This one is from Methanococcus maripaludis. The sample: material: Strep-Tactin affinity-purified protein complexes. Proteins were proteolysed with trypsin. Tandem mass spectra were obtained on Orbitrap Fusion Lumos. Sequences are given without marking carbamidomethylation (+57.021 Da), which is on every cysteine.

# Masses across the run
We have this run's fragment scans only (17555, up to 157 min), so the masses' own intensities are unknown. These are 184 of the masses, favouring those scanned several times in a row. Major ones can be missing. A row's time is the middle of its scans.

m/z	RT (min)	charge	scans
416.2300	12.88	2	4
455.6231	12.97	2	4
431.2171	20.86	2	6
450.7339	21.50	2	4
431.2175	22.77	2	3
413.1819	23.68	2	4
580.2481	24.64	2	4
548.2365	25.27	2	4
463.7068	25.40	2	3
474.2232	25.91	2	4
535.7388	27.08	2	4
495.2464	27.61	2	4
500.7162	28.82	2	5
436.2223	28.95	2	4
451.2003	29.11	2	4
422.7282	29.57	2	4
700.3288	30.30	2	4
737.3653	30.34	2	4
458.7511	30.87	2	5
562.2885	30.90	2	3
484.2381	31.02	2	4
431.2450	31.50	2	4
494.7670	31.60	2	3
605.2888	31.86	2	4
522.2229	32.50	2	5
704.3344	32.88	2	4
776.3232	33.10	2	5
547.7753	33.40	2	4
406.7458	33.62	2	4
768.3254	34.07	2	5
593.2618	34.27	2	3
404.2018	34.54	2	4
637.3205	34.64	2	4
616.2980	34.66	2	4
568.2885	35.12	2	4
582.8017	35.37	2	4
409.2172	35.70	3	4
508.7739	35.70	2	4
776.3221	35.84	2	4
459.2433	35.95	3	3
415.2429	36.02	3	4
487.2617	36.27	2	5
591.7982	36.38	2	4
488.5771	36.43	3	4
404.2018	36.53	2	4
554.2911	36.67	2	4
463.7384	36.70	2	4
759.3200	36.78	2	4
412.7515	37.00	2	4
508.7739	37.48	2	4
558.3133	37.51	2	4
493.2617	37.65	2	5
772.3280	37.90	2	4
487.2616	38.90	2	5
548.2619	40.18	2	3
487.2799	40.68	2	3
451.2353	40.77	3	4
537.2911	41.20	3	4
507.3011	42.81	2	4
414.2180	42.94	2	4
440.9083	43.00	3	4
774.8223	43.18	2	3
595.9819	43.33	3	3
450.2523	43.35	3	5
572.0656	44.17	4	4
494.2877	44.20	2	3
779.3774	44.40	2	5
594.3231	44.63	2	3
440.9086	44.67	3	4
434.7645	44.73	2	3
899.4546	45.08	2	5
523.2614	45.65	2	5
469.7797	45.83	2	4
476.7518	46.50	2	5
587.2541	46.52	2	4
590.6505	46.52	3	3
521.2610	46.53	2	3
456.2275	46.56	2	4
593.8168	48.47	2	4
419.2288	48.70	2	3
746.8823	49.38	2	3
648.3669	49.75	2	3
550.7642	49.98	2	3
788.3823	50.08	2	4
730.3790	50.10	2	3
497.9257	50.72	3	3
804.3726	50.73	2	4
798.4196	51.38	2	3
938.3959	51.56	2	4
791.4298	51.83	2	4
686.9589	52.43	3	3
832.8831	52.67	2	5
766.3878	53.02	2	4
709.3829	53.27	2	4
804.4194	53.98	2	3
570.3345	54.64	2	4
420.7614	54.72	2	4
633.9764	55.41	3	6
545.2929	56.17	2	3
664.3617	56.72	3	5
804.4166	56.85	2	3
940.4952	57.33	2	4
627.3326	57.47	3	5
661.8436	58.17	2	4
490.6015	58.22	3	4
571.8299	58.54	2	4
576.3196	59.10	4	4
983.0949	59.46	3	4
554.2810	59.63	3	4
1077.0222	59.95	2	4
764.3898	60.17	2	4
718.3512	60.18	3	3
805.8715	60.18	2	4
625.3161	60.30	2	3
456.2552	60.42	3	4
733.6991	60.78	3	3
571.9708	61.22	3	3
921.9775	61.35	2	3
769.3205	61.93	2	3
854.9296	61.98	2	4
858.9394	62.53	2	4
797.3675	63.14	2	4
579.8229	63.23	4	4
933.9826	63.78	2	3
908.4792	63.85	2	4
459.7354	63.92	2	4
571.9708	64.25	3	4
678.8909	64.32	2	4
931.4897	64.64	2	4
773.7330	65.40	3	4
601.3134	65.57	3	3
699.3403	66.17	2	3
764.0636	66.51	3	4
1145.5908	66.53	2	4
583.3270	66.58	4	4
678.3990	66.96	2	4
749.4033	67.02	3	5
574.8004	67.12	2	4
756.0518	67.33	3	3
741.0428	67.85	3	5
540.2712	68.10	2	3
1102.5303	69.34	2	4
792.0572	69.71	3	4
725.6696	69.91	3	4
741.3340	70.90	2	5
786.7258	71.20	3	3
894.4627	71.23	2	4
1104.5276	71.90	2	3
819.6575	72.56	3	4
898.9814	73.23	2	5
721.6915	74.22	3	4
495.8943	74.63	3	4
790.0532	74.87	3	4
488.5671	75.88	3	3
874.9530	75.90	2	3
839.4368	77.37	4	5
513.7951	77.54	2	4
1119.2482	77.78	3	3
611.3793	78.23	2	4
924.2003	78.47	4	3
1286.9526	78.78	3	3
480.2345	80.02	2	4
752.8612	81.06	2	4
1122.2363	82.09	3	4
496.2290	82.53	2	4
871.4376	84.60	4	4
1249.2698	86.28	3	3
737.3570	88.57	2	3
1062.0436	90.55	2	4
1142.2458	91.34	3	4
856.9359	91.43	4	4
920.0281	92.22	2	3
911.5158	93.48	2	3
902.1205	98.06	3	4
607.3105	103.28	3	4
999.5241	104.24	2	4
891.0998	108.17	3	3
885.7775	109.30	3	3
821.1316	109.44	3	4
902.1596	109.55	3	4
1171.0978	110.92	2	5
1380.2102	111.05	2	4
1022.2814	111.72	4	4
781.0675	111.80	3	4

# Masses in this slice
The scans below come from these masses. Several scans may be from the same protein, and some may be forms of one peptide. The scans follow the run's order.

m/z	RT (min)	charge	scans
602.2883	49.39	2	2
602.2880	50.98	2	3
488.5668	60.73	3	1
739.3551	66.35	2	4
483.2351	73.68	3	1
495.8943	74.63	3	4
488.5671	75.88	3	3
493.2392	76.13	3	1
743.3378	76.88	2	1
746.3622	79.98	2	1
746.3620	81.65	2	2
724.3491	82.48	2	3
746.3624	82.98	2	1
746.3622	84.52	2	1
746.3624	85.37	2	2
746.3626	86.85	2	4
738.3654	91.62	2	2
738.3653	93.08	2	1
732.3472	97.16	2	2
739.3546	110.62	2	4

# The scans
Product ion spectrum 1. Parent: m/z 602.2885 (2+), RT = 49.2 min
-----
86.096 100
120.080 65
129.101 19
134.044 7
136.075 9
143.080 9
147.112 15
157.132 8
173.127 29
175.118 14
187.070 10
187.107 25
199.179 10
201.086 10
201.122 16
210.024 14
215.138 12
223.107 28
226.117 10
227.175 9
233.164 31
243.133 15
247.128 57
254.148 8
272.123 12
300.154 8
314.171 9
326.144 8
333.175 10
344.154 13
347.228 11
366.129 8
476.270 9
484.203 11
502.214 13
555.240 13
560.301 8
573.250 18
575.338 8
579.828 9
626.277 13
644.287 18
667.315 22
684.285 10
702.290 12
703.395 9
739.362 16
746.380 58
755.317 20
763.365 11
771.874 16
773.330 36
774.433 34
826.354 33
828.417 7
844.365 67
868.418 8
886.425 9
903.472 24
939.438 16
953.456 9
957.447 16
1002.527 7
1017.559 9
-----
Top hit: AATEEAAEALID
Match confidence: firm
Matched peaks:
imm(L/I)	86.10
b9	844.37
y2	247.13
b8	773.33
b9-H2O	826.35
b8-H2O	755.32
b6	573.25
b7	644.29
b10-H2O	939.44
b10	957.45
b7-H2O	626.28
b6-H2O	555.24
b5	502.21
int EAA	272.12
b5-H2O	484.20
b3-H2O	226.12
int EAL	314.17
b2	143.08
y1	134.04

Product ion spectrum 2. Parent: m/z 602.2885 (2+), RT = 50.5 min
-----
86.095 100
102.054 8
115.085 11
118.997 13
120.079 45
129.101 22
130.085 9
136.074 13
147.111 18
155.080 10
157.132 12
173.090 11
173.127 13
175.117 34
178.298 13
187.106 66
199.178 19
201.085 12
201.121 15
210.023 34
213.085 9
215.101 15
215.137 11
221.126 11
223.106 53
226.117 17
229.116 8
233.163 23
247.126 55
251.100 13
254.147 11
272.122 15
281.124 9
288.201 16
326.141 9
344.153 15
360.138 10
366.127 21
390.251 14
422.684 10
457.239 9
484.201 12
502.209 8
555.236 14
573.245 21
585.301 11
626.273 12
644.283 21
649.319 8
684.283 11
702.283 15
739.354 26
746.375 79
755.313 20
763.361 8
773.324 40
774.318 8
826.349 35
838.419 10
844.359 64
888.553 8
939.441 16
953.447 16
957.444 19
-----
Same precursor as scan 1. The peaks in common include that scan's b5, b6, b7, b8, b9, b10 and y2.
Top hit: AATEEAAEALID
Match confidence: firm
Matched peaks:
imm(L/I)	86.10
b9	844.36
y2	247.13
b8	773.32
b9-H2O	826.35
b7	644.28
b6	573.25
b8-H2O	755.31
b10	957.44
b3-H2O	226.12
b10-H2O	939.44
int EAA	272.12
b6-H2O	555.24
b7-H2O	626.27
b5-H2O	484.20
a2	115.09
int TEE	360.14
imm(E)	102.05
b5	502.21
y2-H2O	229.12

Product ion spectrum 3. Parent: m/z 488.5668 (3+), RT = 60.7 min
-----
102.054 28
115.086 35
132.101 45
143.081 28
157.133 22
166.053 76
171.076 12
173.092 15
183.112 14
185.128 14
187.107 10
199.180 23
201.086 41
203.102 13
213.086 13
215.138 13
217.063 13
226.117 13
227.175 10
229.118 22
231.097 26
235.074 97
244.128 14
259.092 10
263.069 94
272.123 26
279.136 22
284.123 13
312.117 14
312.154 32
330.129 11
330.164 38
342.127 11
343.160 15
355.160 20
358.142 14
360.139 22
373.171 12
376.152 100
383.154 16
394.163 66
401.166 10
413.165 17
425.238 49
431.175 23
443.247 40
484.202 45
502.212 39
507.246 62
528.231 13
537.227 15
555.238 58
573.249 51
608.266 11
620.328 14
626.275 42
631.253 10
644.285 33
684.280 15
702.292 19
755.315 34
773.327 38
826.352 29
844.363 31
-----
Compared with scan 1, this peptide measures about 260.12 Da heavier. Recurring here: that scan's b2, b5, b6, b7, b8 and b9. Moved by the same mass: that scan's y1 to 394.16 (y3 here), y2 to 507.25 (y4 here).
Top hit: AATEEAAEALIDM(+15.99)L
Match confidence: firm
Matched peaks:
y3-H2O	376.15
int DM(+15.99)-CO	235.07
int DM(+15.99)	263.07
y3	394.16
y4	507.25
b6-H2O	555.24
b6	573.25
b5-H2O	484.20
y1	132.10
b7-H2O	626.28
int EA	201.09
y4-CH4SO	443.25
b5	502.21
b8	773.33
y3-CH4SO	330.16
a2	115.09
b8-H2O	755.32
b7	644.29
b9	844.36
b9-H2O	826.35
imm(E)	102.05
b2	143.08
int EAA	272.12
int TE	231.10
int LI-CO	199.18
int ATEE	431.18
y2	279.14
int TEE	360.14
int ID	229.12
int AL-CO	157.13
b4-H2O	355.16
int AT	173.09
int AAEA	343.16
int AL	185.13
b3	244.13
y5	620.33
int EEA-H2O	312.12
b3-H2O	226.12
int TE-H2O	213.09
y2-CH4SO	215.14
int TE-CO	203.10
b4	373.17
int EEA	330.13
int TEE-H2O	342.13
int LI	227.18
int EEAA	401.17
int EE	259.09

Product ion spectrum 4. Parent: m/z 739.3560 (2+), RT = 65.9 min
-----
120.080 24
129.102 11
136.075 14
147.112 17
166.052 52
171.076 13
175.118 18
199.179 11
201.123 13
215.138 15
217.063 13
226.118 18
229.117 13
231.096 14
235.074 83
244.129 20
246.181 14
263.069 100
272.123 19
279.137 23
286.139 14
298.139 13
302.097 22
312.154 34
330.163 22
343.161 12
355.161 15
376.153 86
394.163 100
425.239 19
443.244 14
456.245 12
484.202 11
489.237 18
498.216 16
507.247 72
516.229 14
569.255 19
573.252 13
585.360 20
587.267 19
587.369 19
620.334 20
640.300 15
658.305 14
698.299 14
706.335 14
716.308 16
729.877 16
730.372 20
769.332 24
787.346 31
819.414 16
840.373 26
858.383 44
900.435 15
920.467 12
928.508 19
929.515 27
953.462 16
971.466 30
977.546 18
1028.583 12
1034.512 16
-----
Compared with scan 3, the neutral mass is about 14.02 Da heavier. Shared peaks include scan 3's b3, y2, y3, y4 and y5. Moved by the same mass: that scan's b5 to 516.23, b6 to 587.27, b7 to 658.31, b8 to 787.35, b9 to 858.38.
Top hit: AATEE(+14.02)AAEALIDM(+15.99)L
Match confidence: good
Also possible: AATE(+14.02)EAAEALIDM(+15.99)L (speculative)
Matched peaks for the first candidate:
int DM(+15.99)	263.07
y3	394.16
y3-H2O	376.15
int DM(+15.99)-CO	235.07
y4	507.25
b9	858.38
b8	787.35
b10	971.47
b9-H2O	840.37
b8-H2O	769.33
y2	279.14
y3-CH4SO	330.16
y5	620.33
b3	244.13
int AAE	272.12
b6-H2O	569.26
b6	587.27
y4-H2O	489.24
b3-H2O	226.12
b10-H2O	953.46
b5-H2O	498.22
b4-H2O	355.16
y2-CH4SO	215.14
b5	516.23
b7	658.31
int E(+14.02)AA	286.14
int TE	231.10
int ID	229.12
int ID-CO	201.12
int AAEA	343.16

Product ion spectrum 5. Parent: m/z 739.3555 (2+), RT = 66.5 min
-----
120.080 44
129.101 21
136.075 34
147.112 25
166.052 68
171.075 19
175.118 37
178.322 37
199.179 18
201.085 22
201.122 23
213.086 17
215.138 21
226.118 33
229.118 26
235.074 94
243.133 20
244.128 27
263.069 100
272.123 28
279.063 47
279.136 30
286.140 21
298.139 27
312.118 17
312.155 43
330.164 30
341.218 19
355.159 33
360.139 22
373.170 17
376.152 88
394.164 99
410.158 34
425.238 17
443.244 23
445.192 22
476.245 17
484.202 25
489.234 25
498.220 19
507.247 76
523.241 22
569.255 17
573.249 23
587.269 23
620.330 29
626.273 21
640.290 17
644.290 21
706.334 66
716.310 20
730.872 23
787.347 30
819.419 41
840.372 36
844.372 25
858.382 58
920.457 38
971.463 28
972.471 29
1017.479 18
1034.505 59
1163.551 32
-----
Same precursor as scan 4. A modification may sit on another residue here, which would move the fragments between the two sites. Recurring here: scan 4's b3, b8, b9, b10, y2, y3, y4 and y5.
Top hit: AATEEAAE(+14.02)ALIDM(+15.99)L
Match confidence: fair
Also possible: AATEE(+14.02)AAEALIDM(+15.99)L (speculative)
Matched peaks for the first candidate:
y3	394.16
y3-H2O	376.15
y4	507.25
b9	858.38
b9-H2O	840.37
b3-H2O	226.12
b4-H2O	355.16
y3-CH4SO	330.16
b8	787.35
y2	279.14
b10 13C	972.47
y5	620.33
b10	971.46
int EAA	272.12
b3	244.13
b5-H2O	484.20
y4-H2O	489.23
b6	573.25
int TEE	360.14
int AAE(+14.02)	286.14
b7	644.29
y2-CH4SO	215.14
b7-H2O	626.27
b4	373.17

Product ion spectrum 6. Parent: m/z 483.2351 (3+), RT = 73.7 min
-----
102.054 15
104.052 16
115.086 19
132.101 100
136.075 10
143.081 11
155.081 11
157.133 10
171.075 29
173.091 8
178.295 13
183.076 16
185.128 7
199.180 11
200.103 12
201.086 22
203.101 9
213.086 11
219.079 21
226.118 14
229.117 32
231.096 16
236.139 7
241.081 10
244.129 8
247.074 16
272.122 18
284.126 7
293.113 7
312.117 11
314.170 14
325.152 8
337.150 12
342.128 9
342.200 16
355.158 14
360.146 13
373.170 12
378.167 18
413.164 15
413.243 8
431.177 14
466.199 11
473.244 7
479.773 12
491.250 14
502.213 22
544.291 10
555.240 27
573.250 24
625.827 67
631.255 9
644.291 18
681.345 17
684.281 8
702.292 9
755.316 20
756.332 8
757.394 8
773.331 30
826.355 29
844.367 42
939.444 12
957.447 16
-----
Relative to scan 3, this peptide measures about 16.00 Da lighter. The peaks in common include that scan's b3, b4, b5, b6, b7, b8, b9 and y1. Moved by the same mass: that scan's y3 to 378.17, y4 to 491.25.
Top hit: AATEEAAEALIDML
Match confidence: firm
Matched peaks:
y1	132.10
b9	844.37
int ID	229.12
b8	773.33
b9-H2O	826.36
b6-H2O	555.24
b6	573.25
int EA	201.09
b5	502.21
int DM-CO	219.08
b8-H2O	755.32
a2	115.09
int EAA	272.12
b7	644.29
y3	378.17
int LID	342.20
b10	957.45
imm(M)	104.05
int TE	231.10
int EA-H2O	183.08
int DM	247.07
imm(E)	102.05
b4-H2O	355.16
int ATEE	431.18
int EAL	314.17
b3-H2O	226.12
y4	491.25
b4	373.17
b10-H2O	939.44
b2	143.08
int TE-H2O	213.09
int AT-H2O	155.08
int AL-CO	157.13
int TE-CO	203.10
b3	244.13
int AT	173.09
int AL	185.13
y4-H2O	473.24

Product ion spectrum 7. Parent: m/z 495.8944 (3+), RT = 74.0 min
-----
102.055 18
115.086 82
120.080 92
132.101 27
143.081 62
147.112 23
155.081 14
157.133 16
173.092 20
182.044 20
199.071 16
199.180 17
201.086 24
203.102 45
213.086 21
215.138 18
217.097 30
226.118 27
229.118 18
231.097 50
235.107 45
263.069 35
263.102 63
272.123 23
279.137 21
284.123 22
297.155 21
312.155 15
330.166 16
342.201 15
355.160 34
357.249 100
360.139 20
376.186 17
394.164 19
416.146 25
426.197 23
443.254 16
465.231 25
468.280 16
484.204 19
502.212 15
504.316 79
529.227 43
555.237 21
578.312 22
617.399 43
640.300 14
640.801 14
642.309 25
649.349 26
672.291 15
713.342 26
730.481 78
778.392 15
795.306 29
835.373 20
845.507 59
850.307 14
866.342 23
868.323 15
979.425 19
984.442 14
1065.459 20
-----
Against scan 3, the neutral mass is about 21.98 Da heavier. The peaks in common include that scan's b2, b5, y1 and y2. Shifted by that mass: that scan's y3 to 416.15, y4 to 529.23, y5 to 642.31.
Top hit: AATEEAAEALIDM(+15.99)L with a sodium ion in place of a proton (+21.982 Da); the site is not settled
Match confidence: good
Matched peaks:
a2	115.09
b2	143.08
y4	529.23
b4-H2O	355.16
b3-H2O	226.12
y1	132.10
y6	713.34
y6-CH4SO	649.35
y5	642.31
y3	416.15
y4-CH4SO	465.23
int EAA	272.12
y5-CH4SO	578.31
y2	279.14
b6-H2O	555.24
int TEE	360.14
b5-H2O	484.20
imm(E)	102.06
y2-CH4SO	215.14
y7-CH4SO	778.39
b5	502.21

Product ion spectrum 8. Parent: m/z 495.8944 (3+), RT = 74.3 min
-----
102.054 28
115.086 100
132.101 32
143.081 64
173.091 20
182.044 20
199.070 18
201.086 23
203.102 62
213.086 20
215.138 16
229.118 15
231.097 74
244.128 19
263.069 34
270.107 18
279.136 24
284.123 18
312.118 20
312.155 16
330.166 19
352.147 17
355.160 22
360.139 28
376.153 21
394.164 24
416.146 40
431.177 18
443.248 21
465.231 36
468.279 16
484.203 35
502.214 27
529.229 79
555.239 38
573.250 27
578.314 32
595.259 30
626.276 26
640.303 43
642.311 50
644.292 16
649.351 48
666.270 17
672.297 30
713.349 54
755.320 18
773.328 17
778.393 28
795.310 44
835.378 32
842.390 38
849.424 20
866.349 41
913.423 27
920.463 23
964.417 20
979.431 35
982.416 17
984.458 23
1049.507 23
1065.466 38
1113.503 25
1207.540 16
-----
The same precursor as scan 7 and at about the same time. A modification may sit on another residue here, which would move the fragments between the two sites. Shared peaks include scan 7's b2, b5, y1 and y2.
Top hit: AATEEAAEALIDM(+15.99)L with a sodium ion in place of a proton (+21.982 Da); the site is not settled
Match confidence: good
Matched peaks:
a2	115.09
b2	143.08
b8	795.31
b9	866.35
y7	842.39
b6-H2O	555.24
b10	979.43
b5-H2O	484.20
y1	132.10
int TEE	360.14
y7-CH4SO	778.39
imm(E)	102.05
b6	573.25
b5	502.21
y8	913.42
b7-H2O	626.28
y10	1113.50
y2	279.14
y3	394.16
y10-CH4SO	1049.51
y9	984.46
y9-CH4SO	920.46
b4-H2O	355.16
y4-CH4SO	443.25
y3-H2O	376.15
y8-CH4SO	849.42
y3-CH4SO	330.17
b3	244.13
int ATEE	431.18
y2-CH4SO	215.14
b12	1207.54
b7	644.29

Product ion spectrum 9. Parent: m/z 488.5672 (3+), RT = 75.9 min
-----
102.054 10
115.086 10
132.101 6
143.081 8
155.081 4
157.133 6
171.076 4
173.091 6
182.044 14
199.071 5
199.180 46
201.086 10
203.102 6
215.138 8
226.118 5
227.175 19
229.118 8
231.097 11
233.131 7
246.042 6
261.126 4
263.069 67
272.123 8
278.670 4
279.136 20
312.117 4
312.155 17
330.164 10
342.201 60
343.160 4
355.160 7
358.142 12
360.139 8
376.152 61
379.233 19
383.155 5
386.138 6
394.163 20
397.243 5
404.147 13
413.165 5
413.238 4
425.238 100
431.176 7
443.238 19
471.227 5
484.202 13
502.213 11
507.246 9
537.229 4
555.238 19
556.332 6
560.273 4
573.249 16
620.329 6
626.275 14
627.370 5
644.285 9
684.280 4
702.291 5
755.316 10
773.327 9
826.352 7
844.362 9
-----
The same precursor as scan 3, but 15 min later. Shared peaks include scan 3's b7, b8, b9, y1, y2, y3, y4 and y5.
Top hit: AATEEAAEALIDM(+15.99)L
Match confidence: firm
Matched peaks:
y3-H2O	376.15
int LID	342.20
y3	394.16
y2	279.14
b6-H2O	555.24
b6	573.25
b7-H2O	626.28
b5-H2O	484.20
b5	502.21
y3-CH4SO	330.16
a2	115.09
imm(E)	102.05
b8-H2O	755.32
b7	644.29
b9	844.36
b8	773.33
y4	507.25
int TEE	360.14
int EAA	272.12
b2	143.08
y2-CH4SO	215.14
b9-H2O	826.35
int ATEE	431.18
b4-H2O	355.16
y5-CH4SO	556.33
y1	132.10
y5	620.33
y6-CH4SO	627.37
b3-H2O	226.12
int ALID	413.24
y2-H2O	261.13
int AAEA	343.16

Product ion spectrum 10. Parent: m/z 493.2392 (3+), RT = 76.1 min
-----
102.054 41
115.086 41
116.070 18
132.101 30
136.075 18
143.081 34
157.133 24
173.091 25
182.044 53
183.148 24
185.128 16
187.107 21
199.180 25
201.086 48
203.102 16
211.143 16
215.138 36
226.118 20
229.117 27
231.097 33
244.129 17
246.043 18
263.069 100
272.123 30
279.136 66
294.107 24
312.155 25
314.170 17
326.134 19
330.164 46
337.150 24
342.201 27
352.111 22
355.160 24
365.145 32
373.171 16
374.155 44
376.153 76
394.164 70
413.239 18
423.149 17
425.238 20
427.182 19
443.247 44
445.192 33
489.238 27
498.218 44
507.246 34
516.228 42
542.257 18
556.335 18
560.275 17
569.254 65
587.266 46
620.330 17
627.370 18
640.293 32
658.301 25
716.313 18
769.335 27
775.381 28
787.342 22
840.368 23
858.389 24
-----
Same neutral mass as scan 4, at another charge, but 10 min later. The peaks in common include that scan's b6, b7, b8, b9, y2, y3, y4 and y5.
Top hit: AATEE(+14.02)AAEALIDM(+15.99)L
Match confidence: good
Matched peaks:
int DM(+15.99)	263.07
y3-H2O	376.15
y3	394.16
y2	279.14
b6-H2O	569.25
int AE	201.09
y3-CH4SO	330.16
b6	587.27
int TEE(+14.02)	374.16
y4-CH4SO	443.25
b5-H2O	498.22
b5	516.23
imm(E)	102.05
a2	115.09
y2-CH4SO	215.14
b2	143.08
y4	507.25
int ATEE(+14.02)	445.19
int TE	231.10
b7-H2O	640.29
int AAE	272.12
y1	132.10
int LID	342.20
int ID	229.12
y4-H2O	489.24
b8-H2O	769.34
b7	658.30
int AT	173.09
b4-H2O	355.16
b9	858.39
int AL-CO	157.13
b9-H2O	840.37
b8	787.34
b3-H2O	226.12
y5-CH4SO	556.34
int ALID	413.24
y6-CH4SO	627.37
y5	620.33
b3	244.13
int EAL	314.17
int TE-CO	203.10
b4	373.17
int AL	185.13

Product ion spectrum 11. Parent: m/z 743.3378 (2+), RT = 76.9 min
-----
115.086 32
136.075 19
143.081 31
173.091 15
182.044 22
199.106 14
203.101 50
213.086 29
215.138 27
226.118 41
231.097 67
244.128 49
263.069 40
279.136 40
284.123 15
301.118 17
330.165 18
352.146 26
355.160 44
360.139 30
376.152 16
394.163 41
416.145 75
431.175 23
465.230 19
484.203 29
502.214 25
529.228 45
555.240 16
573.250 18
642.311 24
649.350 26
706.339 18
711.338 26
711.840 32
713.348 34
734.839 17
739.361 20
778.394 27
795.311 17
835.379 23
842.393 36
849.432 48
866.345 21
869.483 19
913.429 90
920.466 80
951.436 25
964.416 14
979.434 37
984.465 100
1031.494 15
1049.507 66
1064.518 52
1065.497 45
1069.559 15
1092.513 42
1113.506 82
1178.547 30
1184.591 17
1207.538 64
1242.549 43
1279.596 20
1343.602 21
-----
Same neutral mass as scan 7, in a different charge state, but 3 min later. Shared peaks include scan 7's b2, b5, y2, y3, y4, y5 and y6.
Top hit: AATEEAAEALIDM(+15.99)L + a sodium ion in place of a proton (+21.982 Da) (site open)
Match confidence: good
Matched peaks:
y9	984.47
y8	913.43
y10	1113.51
y9-CH4SO	920.47
y3	416.15
int TE	231.10
y10-CH4SO	1049.51
b12	1207.54
int TE-CO	203.10
b3	244.13
y8-CH4SO	849.43
y4	529.23
b4-H2O	355.16
y11	1242.55
b3-H2O	226.12
y2	279.14
y7	842.39
y6	713.35
precursor-CH4SO²⁺ 13C	711.84
a2	115.09
b2	143.08
int TEE	360.14
y11-CH4SO	1178.55
b5-H2O	484.20
int TE-H2O	213.09
y7-CH4SO	778.39
y2-CH4SO	215.14
precursor-CH4SO²⁺	711.34
y3-CH4SO	352.15
y6-CH4SO	649.35
b5	502.21
y5	642.31
int ATEE	431.18
y12	1343.60
y12-CH4SO	1279.60
y4-CH4SO	465.23
b6	573.25
b6-H2O	555.24
int AT	173.09

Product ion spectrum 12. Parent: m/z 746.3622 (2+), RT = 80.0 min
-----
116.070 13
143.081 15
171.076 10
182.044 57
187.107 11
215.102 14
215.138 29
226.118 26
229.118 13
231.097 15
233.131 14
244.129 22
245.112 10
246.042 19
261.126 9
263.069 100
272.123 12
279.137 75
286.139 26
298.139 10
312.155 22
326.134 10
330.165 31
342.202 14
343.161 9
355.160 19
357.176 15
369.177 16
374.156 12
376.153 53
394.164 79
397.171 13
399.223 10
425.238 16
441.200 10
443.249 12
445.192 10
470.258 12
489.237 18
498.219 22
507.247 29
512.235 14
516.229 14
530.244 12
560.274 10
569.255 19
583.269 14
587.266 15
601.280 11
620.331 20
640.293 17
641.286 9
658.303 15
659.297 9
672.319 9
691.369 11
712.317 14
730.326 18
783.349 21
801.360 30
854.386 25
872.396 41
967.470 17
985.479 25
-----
Top hit: AATEE(+14.02)AAE(+14.02)ALIDM(+15.99)L
Match confidence: tentative
Also possible: AATE(+14.02)EAAE(+14.02)ALIDM(+15.99)L (speculative); AATE(+14.02)E(+14.02)AAEALIDM(+15.99)L (speculative)
Matched peaks for the first candidate:
int DM(+15.99)	263.07
y3	394.16
y2	279.14
y3-H2O	376.15
b9	872.40
y3-CH4SO	330.17
b8	801.36
y2-CH4SO	215.14
y4	507.25
b3-H2O	226.12
int E(+14.02)AA	286.14
b9-H2O	854.39
b10	985.48
b5-H2O	498.22
b3	244.13
b8-H2O	783.35
y5	620.33
b6-H2O	569.26
b4-H2O	355.16
y4-H2O	489.24
b10-H2O	967.47
b7-H2O	640.29
b6	587.27
int AAE(+14.02)A	357.18
b7	658.30
int TE	231.10
b2	143.08
b5	516.23
int LID	342.20
int E(+14.02)A	215.10
int ID	229.12
y4-CH4SO	443.25
int TEE(+14.02)	374.16
y6	691.37
int E(+14.02)A-CO	187.11
int ATEE(+14.02)	445.19
int AE(+14.02)AL	399.22
y2-H2O	261.13

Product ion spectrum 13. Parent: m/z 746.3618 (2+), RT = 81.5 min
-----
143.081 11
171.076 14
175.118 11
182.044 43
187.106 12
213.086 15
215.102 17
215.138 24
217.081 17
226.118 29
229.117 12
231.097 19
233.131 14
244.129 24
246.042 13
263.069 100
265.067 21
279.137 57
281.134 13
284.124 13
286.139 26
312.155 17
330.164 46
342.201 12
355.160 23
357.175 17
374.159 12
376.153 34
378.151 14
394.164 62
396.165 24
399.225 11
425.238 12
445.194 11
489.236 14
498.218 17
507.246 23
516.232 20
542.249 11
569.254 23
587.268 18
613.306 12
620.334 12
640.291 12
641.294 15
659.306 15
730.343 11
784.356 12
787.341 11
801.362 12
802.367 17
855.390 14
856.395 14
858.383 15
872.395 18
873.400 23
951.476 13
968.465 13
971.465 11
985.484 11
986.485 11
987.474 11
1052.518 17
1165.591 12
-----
Compared with scan 4, this peptide measures about 14.01 Da heavier. Shared peaks include scan 4's b3, b5, b6, y2, y3, y4 and y5. Shifted by that mass: that scan's b8 to 801.36, b9 to 872.40, b10 to 985.48.
Top hit: AATEE(+14.02)AAE(+14.02)ALIDM(+15.99)L
Match confidence: good
Also possible: AATE(+14.02)EAAE(+14.02)ALIDM(+15.99)L (speculative)
Matched peaks for the first candidate:
y3	394.16
y2	279.14
y3-CH4SO	330.16
y3-H2O	376.15
b3-H2O	226.12
int E(+14.02)AA	286.14
y2-CH4SO	215.14
b3	244.13
y4	507.25
b6-H2O	569.25
b4-H2O	355.16
b5	516.23
b9	872.40
b6	587.27
b5-H2O	498.22
int AAE(+14.02)A	357.18
y4-H2O	489.24
y5	620.33
int LID	342.20
b8	801.36
b7-H2O	640.29
b2	143.08
int AE(+14.02)AL	399.23
b10 13C	986.49
b10	985.48
int ATEE(+14.02)	445.19

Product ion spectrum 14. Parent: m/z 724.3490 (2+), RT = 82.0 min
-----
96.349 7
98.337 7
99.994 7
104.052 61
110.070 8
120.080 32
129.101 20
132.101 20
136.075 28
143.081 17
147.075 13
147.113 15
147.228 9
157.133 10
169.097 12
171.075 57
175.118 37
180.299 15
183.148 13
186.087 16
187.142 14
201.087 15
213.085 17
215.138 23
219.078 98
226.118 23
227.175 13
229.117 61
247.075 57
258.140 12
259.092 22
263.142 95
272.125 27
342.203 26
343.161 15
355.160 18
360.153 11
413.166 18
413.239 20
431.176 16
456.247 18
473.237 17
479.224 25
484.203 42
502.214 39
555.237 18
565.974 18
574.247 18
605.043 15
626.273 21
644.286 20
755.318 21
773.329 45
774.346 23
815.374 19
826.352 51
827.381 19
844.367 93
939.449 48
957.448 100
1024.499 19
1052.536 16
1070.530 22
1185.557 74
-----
The same neutral mass as scan 6, in a different charge state, but 8 min later. Shared peaks include scan 6's b2, b5, b7, b8, b9, b10 and y1.
Top hit: AATEEAAEALIDML
Match confidence: firm
Matched peaks:
b10	957.45
int DM-CO	219.08
y2	263.14
b9	844.37
b12	1185.56
int ID	229.12
imm(M)	104.05
int DM	247.08
b9-H2O	826.35
b8	773.33
b5-H2O	484.20
b5	502.21
int EAA	272.13
int LID	342.20
b3-H2O	226.12
int EE	259.09
b11	1070.53
b8-H2O	755.32
b7-H2O	626.27
y1	132.10
b7	644.29
int ALID	413.24
b6-H2O	555.24
b4-H2O	355.16
b2	143.08
y4-H2O	473.24
int ATEE	431.18
int EA	201.09
int AAEA	343.16
int LI	227.18
y3-H2O	360.15

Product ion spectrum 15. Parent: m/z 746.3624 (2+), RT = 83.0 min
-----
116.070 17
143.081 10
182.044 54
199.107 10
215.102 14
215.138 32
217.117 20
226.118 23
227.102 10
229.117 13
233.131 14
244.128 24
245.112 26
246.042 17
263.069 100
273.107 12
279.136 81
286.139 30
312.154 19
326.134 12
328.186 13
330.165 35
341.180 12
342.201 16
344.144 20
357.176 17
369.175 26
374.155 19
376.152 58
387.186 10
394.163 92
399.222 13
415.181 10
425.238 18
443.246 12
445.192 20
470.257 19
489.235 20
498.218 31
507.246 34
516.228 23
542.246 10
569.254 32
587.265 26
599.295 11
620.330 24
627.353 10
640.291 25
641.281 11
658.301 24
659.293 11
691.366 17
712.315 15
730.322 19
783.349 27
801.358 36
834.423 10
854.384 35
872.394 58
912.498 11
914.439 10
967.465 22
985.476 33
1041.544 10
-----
Same precursor as scan 13. A modification may sit on another residue here, which would move the fragments between the two sites. The peaks in common include that scan's b6, b8, b9, b10, y2, y3, y4 and y5.
Top hit: AATE(+14.02)EAAE(+14.02)ALIDM(+15.99)L
Match confidence: good
Matched peaks:
int DM(+15.99)	263.07
y3	394.16
y2	279.14
y3-H2O	376.15
b9	872.39
b8	801.36
y3-CH4SO	330.17
b9-H2O	854.38
y4	507.25
b10	985.48
b6-H2O	569.25
y2-CH4SO	215.14
b5-H2O	498.22
int AAE(+14.02)	286.14
b8-H2O	783.35
int TE(+14.02)	245.11
b6	587.27
b4-H2O	369.18
b7-H2O	640.29
y5	620.33
b7	658.30
b3	244.13
b5	516.23
b3-H2O	226.12
b10-H2O	967.47
int E(+14.02)EA	344.14
int ATE(+14.02)E	445.19
y4-H2O	489.24
int TE(+14.02)-CO	217.12
int TE(+14.02)E	374.16
y6	691.37
int AAE(+14.02)A	357.18
int LID	342.20
int AE(+14.02)	215.10
int AE(+14.02)AL	399.22
int E(+14.02)AL	328.19
int ID	229.12
int E(+14.02)E	273.11
int E(+14.02)EA-H2O	326.13
y4-CH4SO	443.25
y9-CH4SO	912.50
b4	387.19
y10-CH4SO	1041.54
int TE(+14.02)-H2O	227.10
y7	834.42
b2	143.08
int E(+14.02)EAA	415.18

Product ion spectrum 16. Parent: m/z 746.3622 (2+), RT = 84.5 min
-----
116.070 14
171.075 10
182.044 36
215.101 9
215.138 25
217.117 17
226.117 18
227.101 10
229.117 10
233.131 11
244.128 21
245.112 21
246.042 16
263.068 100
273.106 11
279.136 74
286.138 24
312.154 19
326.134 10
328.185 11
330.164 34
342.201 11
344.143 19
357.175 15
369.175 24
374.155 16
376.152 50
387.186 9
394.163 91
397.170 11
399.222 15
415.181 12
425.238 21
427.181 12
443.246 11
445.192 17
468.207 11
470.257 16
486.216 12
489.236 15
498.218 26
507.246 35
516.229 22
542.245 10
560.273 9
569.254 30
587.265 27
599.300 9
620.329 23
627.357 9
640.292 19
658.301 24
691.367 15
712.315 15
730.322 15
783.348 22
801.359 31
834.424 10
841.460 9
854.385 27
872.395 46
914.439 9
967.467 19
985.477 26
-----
Same precursor as scan 15, but 2 min later. Shared peaks include scan 15's b9, b10, y2, y3, y4, y5, y6 and y7.
Top hit: AATE(+14.02)EAAE(+14.02)ALIDM(+15.99)L
Match confidence: good
Matched peaks:
int DM(+15.99)	263.07
y3	394.16
y2	279.14
y3-H2O	376.15
b9	872.40
y4	507.25
y3-CH4SO	330.16
b8	801.36
b6-H2O	569.25
b6	587.27
b9-H2O	854.39
b5-H2O	498.22
b10	985.48
y2-CH4SO	215.14
b7	658.30
int AAE(+14.02)	286.14
b4-H2O	369.18
y5	620.33
b8-H2O	783.35
b5	516.23
b3	244.13
int TE(+14.02)	245.11
b7-H2O	640.29
int E(+14.02)EA	344.14
b10-H2O	967.47
b3-H2O	226.12
int TE(+14.02)-CO	217.12
int ATE(+14.02)E	445.19
int TE(+14.02)E	374.16
y6	691.37
y4-H2O	489.24
int AAE(+14.02)A	357.18
int AE(+14.02)AL	399.22
int E(+14.02)EAA	415.18
y4-CH4SO	443.25
int E(+14.02)AL	328.19
int E(+14.02)E	273.11
int LID	342.20
int TE(+14.02)-H2O	227.10
y7	834.42
int E(+14.02)EA-H2O	326.13
int ID	229.12
y8-CH4SO	841.46
int AE(+14.02)	215.10
b4	387.19

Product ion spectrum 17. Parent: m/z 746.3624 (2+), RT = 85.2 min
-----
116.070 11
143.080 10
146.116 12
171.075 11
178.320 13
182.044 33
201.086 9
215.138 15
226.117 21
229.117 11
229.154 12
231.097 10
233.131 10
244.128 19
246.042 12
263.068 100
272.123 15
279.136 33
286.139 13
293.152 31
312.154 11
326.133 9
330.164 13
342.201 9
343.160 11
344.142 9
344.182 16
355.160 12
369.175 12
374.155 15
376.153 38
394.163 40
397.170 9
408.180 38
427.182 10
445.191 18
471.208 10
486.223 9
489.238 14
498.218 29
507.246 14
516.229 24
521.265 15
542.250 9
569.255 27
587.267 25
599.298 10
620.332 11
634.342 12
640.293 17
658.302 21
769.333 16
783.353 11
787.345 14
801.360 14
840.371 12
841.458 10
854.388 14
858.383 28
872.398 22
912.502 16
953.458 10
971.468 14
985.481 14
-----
Top hit: none found

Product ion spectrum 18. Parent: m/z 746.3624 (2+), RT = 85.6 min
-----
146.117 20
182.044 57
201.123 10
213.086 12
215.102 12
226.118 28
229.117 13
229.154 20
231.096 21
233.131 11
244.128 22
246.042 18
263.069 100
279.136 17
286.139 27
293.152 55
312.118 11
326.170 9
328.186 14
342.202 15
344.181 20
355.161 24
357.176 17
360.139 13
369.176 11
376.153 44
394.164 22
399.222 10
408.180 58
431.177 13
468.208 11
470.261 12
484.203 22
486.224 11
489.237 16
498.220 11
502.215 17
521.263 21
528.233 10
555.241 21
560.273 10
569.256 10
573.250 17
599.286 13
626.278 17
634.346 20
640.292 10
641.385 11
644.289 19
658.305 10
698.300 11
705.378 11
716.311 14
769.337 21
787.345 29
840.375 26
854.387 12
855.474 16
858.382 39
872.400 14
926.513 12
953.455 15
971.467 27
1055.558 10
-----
Top hit: no peptide assigned

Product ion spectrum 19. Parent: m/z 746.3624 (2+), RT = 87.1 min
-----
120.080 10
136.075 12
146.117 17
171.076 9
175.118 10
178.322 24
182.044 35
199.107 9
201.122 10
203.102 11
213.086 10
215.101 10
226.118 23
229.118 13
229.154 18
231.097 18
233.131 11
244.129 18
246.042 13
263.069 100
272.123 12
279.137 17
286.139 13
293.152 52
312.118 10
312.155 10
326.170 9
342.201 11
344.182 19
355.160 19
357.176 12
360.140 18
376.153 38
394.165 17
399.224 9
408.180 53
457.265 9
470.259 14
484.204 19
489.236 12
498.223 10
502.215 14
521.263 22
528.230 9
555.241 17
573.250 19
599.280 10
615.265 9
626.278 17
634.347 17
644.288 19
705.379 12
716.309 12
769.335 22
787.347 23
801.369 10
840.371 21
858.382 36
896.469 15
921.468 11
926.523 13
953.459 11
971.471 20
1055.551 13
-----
Top hit: unassigned

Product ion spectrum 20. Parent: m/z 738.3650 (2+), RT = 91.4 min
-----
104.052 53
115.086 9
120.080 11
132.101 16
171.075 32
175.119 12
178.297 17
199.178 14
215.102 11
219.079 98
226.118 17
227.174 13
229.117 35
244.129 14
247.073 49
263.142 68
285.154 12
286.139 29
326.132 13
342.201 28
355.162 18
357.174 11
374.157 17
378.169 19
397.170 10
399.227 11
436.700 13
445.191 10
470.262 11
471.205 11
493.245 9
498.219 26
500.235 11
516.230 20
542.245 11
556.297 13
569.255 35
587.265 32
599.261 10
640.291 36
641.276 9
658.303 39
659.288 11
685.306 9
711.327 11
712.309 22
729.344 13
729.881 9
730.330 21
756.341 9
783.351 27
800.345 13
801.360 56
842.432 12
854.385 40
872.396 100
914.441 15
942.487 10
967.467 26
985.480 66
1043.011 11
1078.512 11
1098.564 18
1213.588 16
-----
Relative to scan 10, the neutral mass is about 1.98 Da lighter. Recurring here: scan 10's b3, b5, b6, b7 and y1.
Top hit: AATEE(+14.02)AAE(+14.02)ALIDML
Match confidence: good
Matched peaks:
b9	872.40
int DM-CO	219.08
y2	263.14
b10	985.48
b8	801.36
imm(M)	104.05
int DM	247.07
b9-H2O	854.39
b7	658.30
b7-H2O	640.29
int ID	229.12
b6-H2O	569.26
b6	587.27
int E(+14.02)AA	286.14
int LID	342.20
b8-H2O	783.35
b5-H2O	498.22
b10-H2O	967.47
b5	516.23
y3	378.17
b11	1098.56
b4-H2O	355.16
b3-H2O	226.12
int TEE(+14.02)	374.16
y1	132.10
b12	1213.59
int LI-CO	199.18
b3	244.13
int LI	227.17
int AAE(+14.02)A	357.17
int E(+14.02)A	215.10
int ATEE(+14.02)	445.19
y9-H2O	942.49
a2	115.09

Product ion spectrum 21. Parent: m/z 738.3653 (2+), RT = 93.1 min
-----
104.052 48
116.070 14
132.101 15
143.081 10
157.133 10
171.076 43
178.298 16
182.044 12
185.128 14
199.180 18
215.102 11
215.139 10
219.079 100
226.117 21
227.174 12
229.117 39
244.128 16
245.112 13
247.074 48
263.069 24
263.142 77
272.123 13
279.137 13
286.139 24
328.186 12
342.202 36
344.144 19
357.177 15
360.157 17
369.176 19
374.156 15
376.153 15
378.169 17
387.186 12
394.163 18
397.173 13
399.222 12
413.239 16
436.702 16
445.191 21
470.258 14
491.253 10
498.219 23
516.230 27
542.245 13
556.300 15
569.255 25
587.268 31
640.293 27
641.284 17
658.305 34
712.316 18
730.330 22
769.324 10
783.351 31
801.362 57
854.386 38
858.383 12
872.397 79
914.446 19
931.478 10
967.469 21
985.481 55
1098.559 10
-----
The same precursor as scan 20, but 2 min later. A modification may sit on another residue here, which would move the fragments between the two sites. Shared peaks include scan 20's b7, b8, b9, b10, b11, y1, y2 and y3.
Top hit: AATE(+14.02)EAAE(+14.02)ALIDML
Match confidence: good
Matched peaks:
int DM-CO	219.08
b9	872.40
y2	263.14
b8	801.36
b10	985.48
imm(M)	104.05
int DM	247.07
int ID	229.12
b9-H2O	854.39
int LID	342.20
b7	658.31
b8-H2O	783.35
b6	587.27
b7-H2O	640.29
b5	516.23
b6-H2O	569.26
int AAE(+14.02)	286.14
b5-H2O	498.22
b10-H2O	967.47
int ATE(+14.02)E	445.19
b3-H2O	226.12
int E(+14.02)EA	344.14
b4-H2O	369.18
int LI-CO	199.18
y3	378.17
y3-H2O	360.16
int ALID	413.24
b3	244.13
int TE(+14.02)E	374.16
int AAE(+14.02)A	357.18
y1	132.10
int AL	185.13
int EAA	272.12
int TE(+14.02)	245.11
b4	387.19
int LI	227.17
int E(+14.02)AL	328.19
int AE(+14.02)AL	399.22
int AE(+14.02)	215.10
y4	491.25
int AL-CO	157.13
b11	1098.56
b2	143.08

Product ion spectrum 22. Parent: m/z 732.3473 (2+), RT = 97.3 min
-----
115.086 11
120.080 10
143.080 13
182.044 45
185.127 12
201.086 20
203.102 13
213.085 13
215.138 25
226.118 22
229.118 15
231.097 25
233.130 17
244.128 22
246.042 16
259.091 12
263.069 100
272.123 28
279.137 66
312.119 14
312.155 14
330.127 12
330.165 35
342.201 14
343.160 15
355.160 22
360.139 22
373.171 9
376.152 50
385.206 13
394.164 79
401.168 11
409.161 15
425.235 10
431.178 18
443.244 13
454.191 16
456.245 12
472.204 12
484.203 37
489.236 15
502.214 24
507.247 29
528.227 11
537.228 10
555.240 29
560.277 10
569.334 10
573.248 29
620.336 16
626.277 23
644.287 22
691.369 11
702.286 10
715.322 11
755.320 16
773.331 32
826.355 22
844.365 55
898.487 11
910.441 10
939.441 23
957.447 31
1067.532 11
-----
The same neutral mass as scan 9, in a different charge state, but 21 min later. The peaks in common include that scan's b6, b7, b8, b9, y2, y3, y4 and y5.
Top hit: AATEEAAEALIDM(+15.99)L
Match confidence: firm
Matched peaks:
int DM(+15.99)	263.07
y3	394.16
y2	279.14
b9	844.37
y3-H2O	376.15
b5-H2O	484.20
y3-CH4SO	330.17
b8	773.33
b10	957.45
y4	507.25
b6	573.25
b6-H2O	555.24
int EAA	272.12
int TE	231.10
y2-CH4SO	215.14
b5	502.21
b7-H2O	626.28
b10-H2O	939.44
b3-H2O	226.12
b7	644.29
int TEE	360.14
b4-H2O	355.16
b9-H2O	826.36
b3	244.13
int EA	201.09
int ATEE	431.18
b8-H2O	755.32
y5	620.34
int AAEA	343.16
int ID	229.12
y4-H2O	489.24
int LID	342.20
int EEA-H2O	312.12
b2	143.08
int AEAL	385.21
int TE-CO	203.10
int TE-H2O	213.09
int EEA	330.13
int EE	259.09
int AL	185.13
y6	691.37
a2	115.09
int EEAA	401.17
y9-CH4SO	898.49
b4	373.17

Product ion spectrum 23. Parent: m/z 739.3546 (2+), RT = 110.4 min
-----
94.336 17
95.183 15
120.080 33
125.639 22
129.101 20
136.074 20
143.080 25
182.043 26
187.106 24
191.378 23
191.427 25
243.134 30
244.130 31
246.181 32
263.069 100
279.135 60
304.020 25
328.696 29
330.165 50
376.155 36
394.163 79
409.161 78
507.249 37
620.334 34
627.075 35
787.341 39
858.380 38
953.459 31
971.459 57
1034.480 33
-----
Top hit: AATE(+14.02)EAAEALIDM(+15.99)L
Match confidence: speculative
Also possible: AATEEAAE(+14.02)ALIDM(+15.99)L (speculative); AATEE(+14.02)AAEALIDM(+15.99)L (speculative)
Matched peaks for the first candidate:
int DM(+15.99)	263.07
y3	394.16
y2	279.14
b10	971.46
y3-CH4SO	330.17
b8	787.34
b9	858.38
y4	507.25
y3-H2O	376.16
y5	620.33
b3	244.13
b10-H2O	953.46
b2	143.08

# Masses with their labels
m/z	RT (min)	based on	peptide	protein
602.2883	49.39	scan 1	AATEEAAEALID	slp
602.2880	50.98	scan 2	AATEEAAEALID	slp
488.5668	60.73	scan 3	AATEEAAEALIDM(+15.99)L	slp
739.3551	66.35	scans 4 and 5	AATEE(+14.02)AAEALIDM(+15.99)L (site uncertain)	slp
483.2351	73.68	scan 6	AATEEAAEALIDML	slp
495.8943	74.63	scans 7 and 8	AATEEAAEALIDM(+15.99)L and a sodium ion in place of a proton (+21.982 Da), position not fixed by the fragments	slp
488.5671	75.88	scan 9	AATEEAAEALIDM(+15.99)L	slp
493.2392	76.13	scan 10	AATEE(+14.02)AAEALIDM(+15.99)L	slp
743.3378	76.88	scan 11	AATEEAAEALIDM(+15.99)L and a sodium ion in place of a proton (+21.982 Da), position not fixed by the fragments	slp
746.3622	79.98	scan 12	AATEE(+14.02)AAE(+14.02)ALIDM(+15.99)L (site uncertain)	slp
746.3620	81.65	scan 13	AATEE(+14.02)AAE(+14.02)ALIDM(+15.99)L (site uncertain)	slp
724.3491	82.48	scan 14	AATEEAAEALIDML	slp
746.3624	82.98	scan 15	AATE(+14.02)EAAE(+14.02)ALIDM(+15.99)L	slp
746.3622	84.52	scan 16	AATE(+14.02)EAAE(+14.02)ALIDM(+15.99)L	slp
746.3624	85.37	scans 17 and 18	unknown	-
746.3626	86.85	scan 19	unknown	-
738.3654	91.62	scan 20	AATEE(+14.02)AAE(+14.02)ALIDML	slp
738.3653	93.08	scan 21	AATE(+14.02)EAAE(+14.02)ALIDML	slp
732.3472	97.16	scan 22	AATEEAAEALIDM(+15.99)L	slp
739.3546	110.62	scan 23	AATE(+14.02)EAAEALIDM(+15.99)L (site uncertain)	slp

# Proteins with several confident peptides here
- Scans 1, 2, 3, 4, 5, 6, 7, 8, 9, 10, 11, 12, 13, 14, 15, 16, 20, 21, 22 and 23: 2 peptides of S-layer protein (slp, Q6M088). These scans cover residues 562-575 of its 575 residues.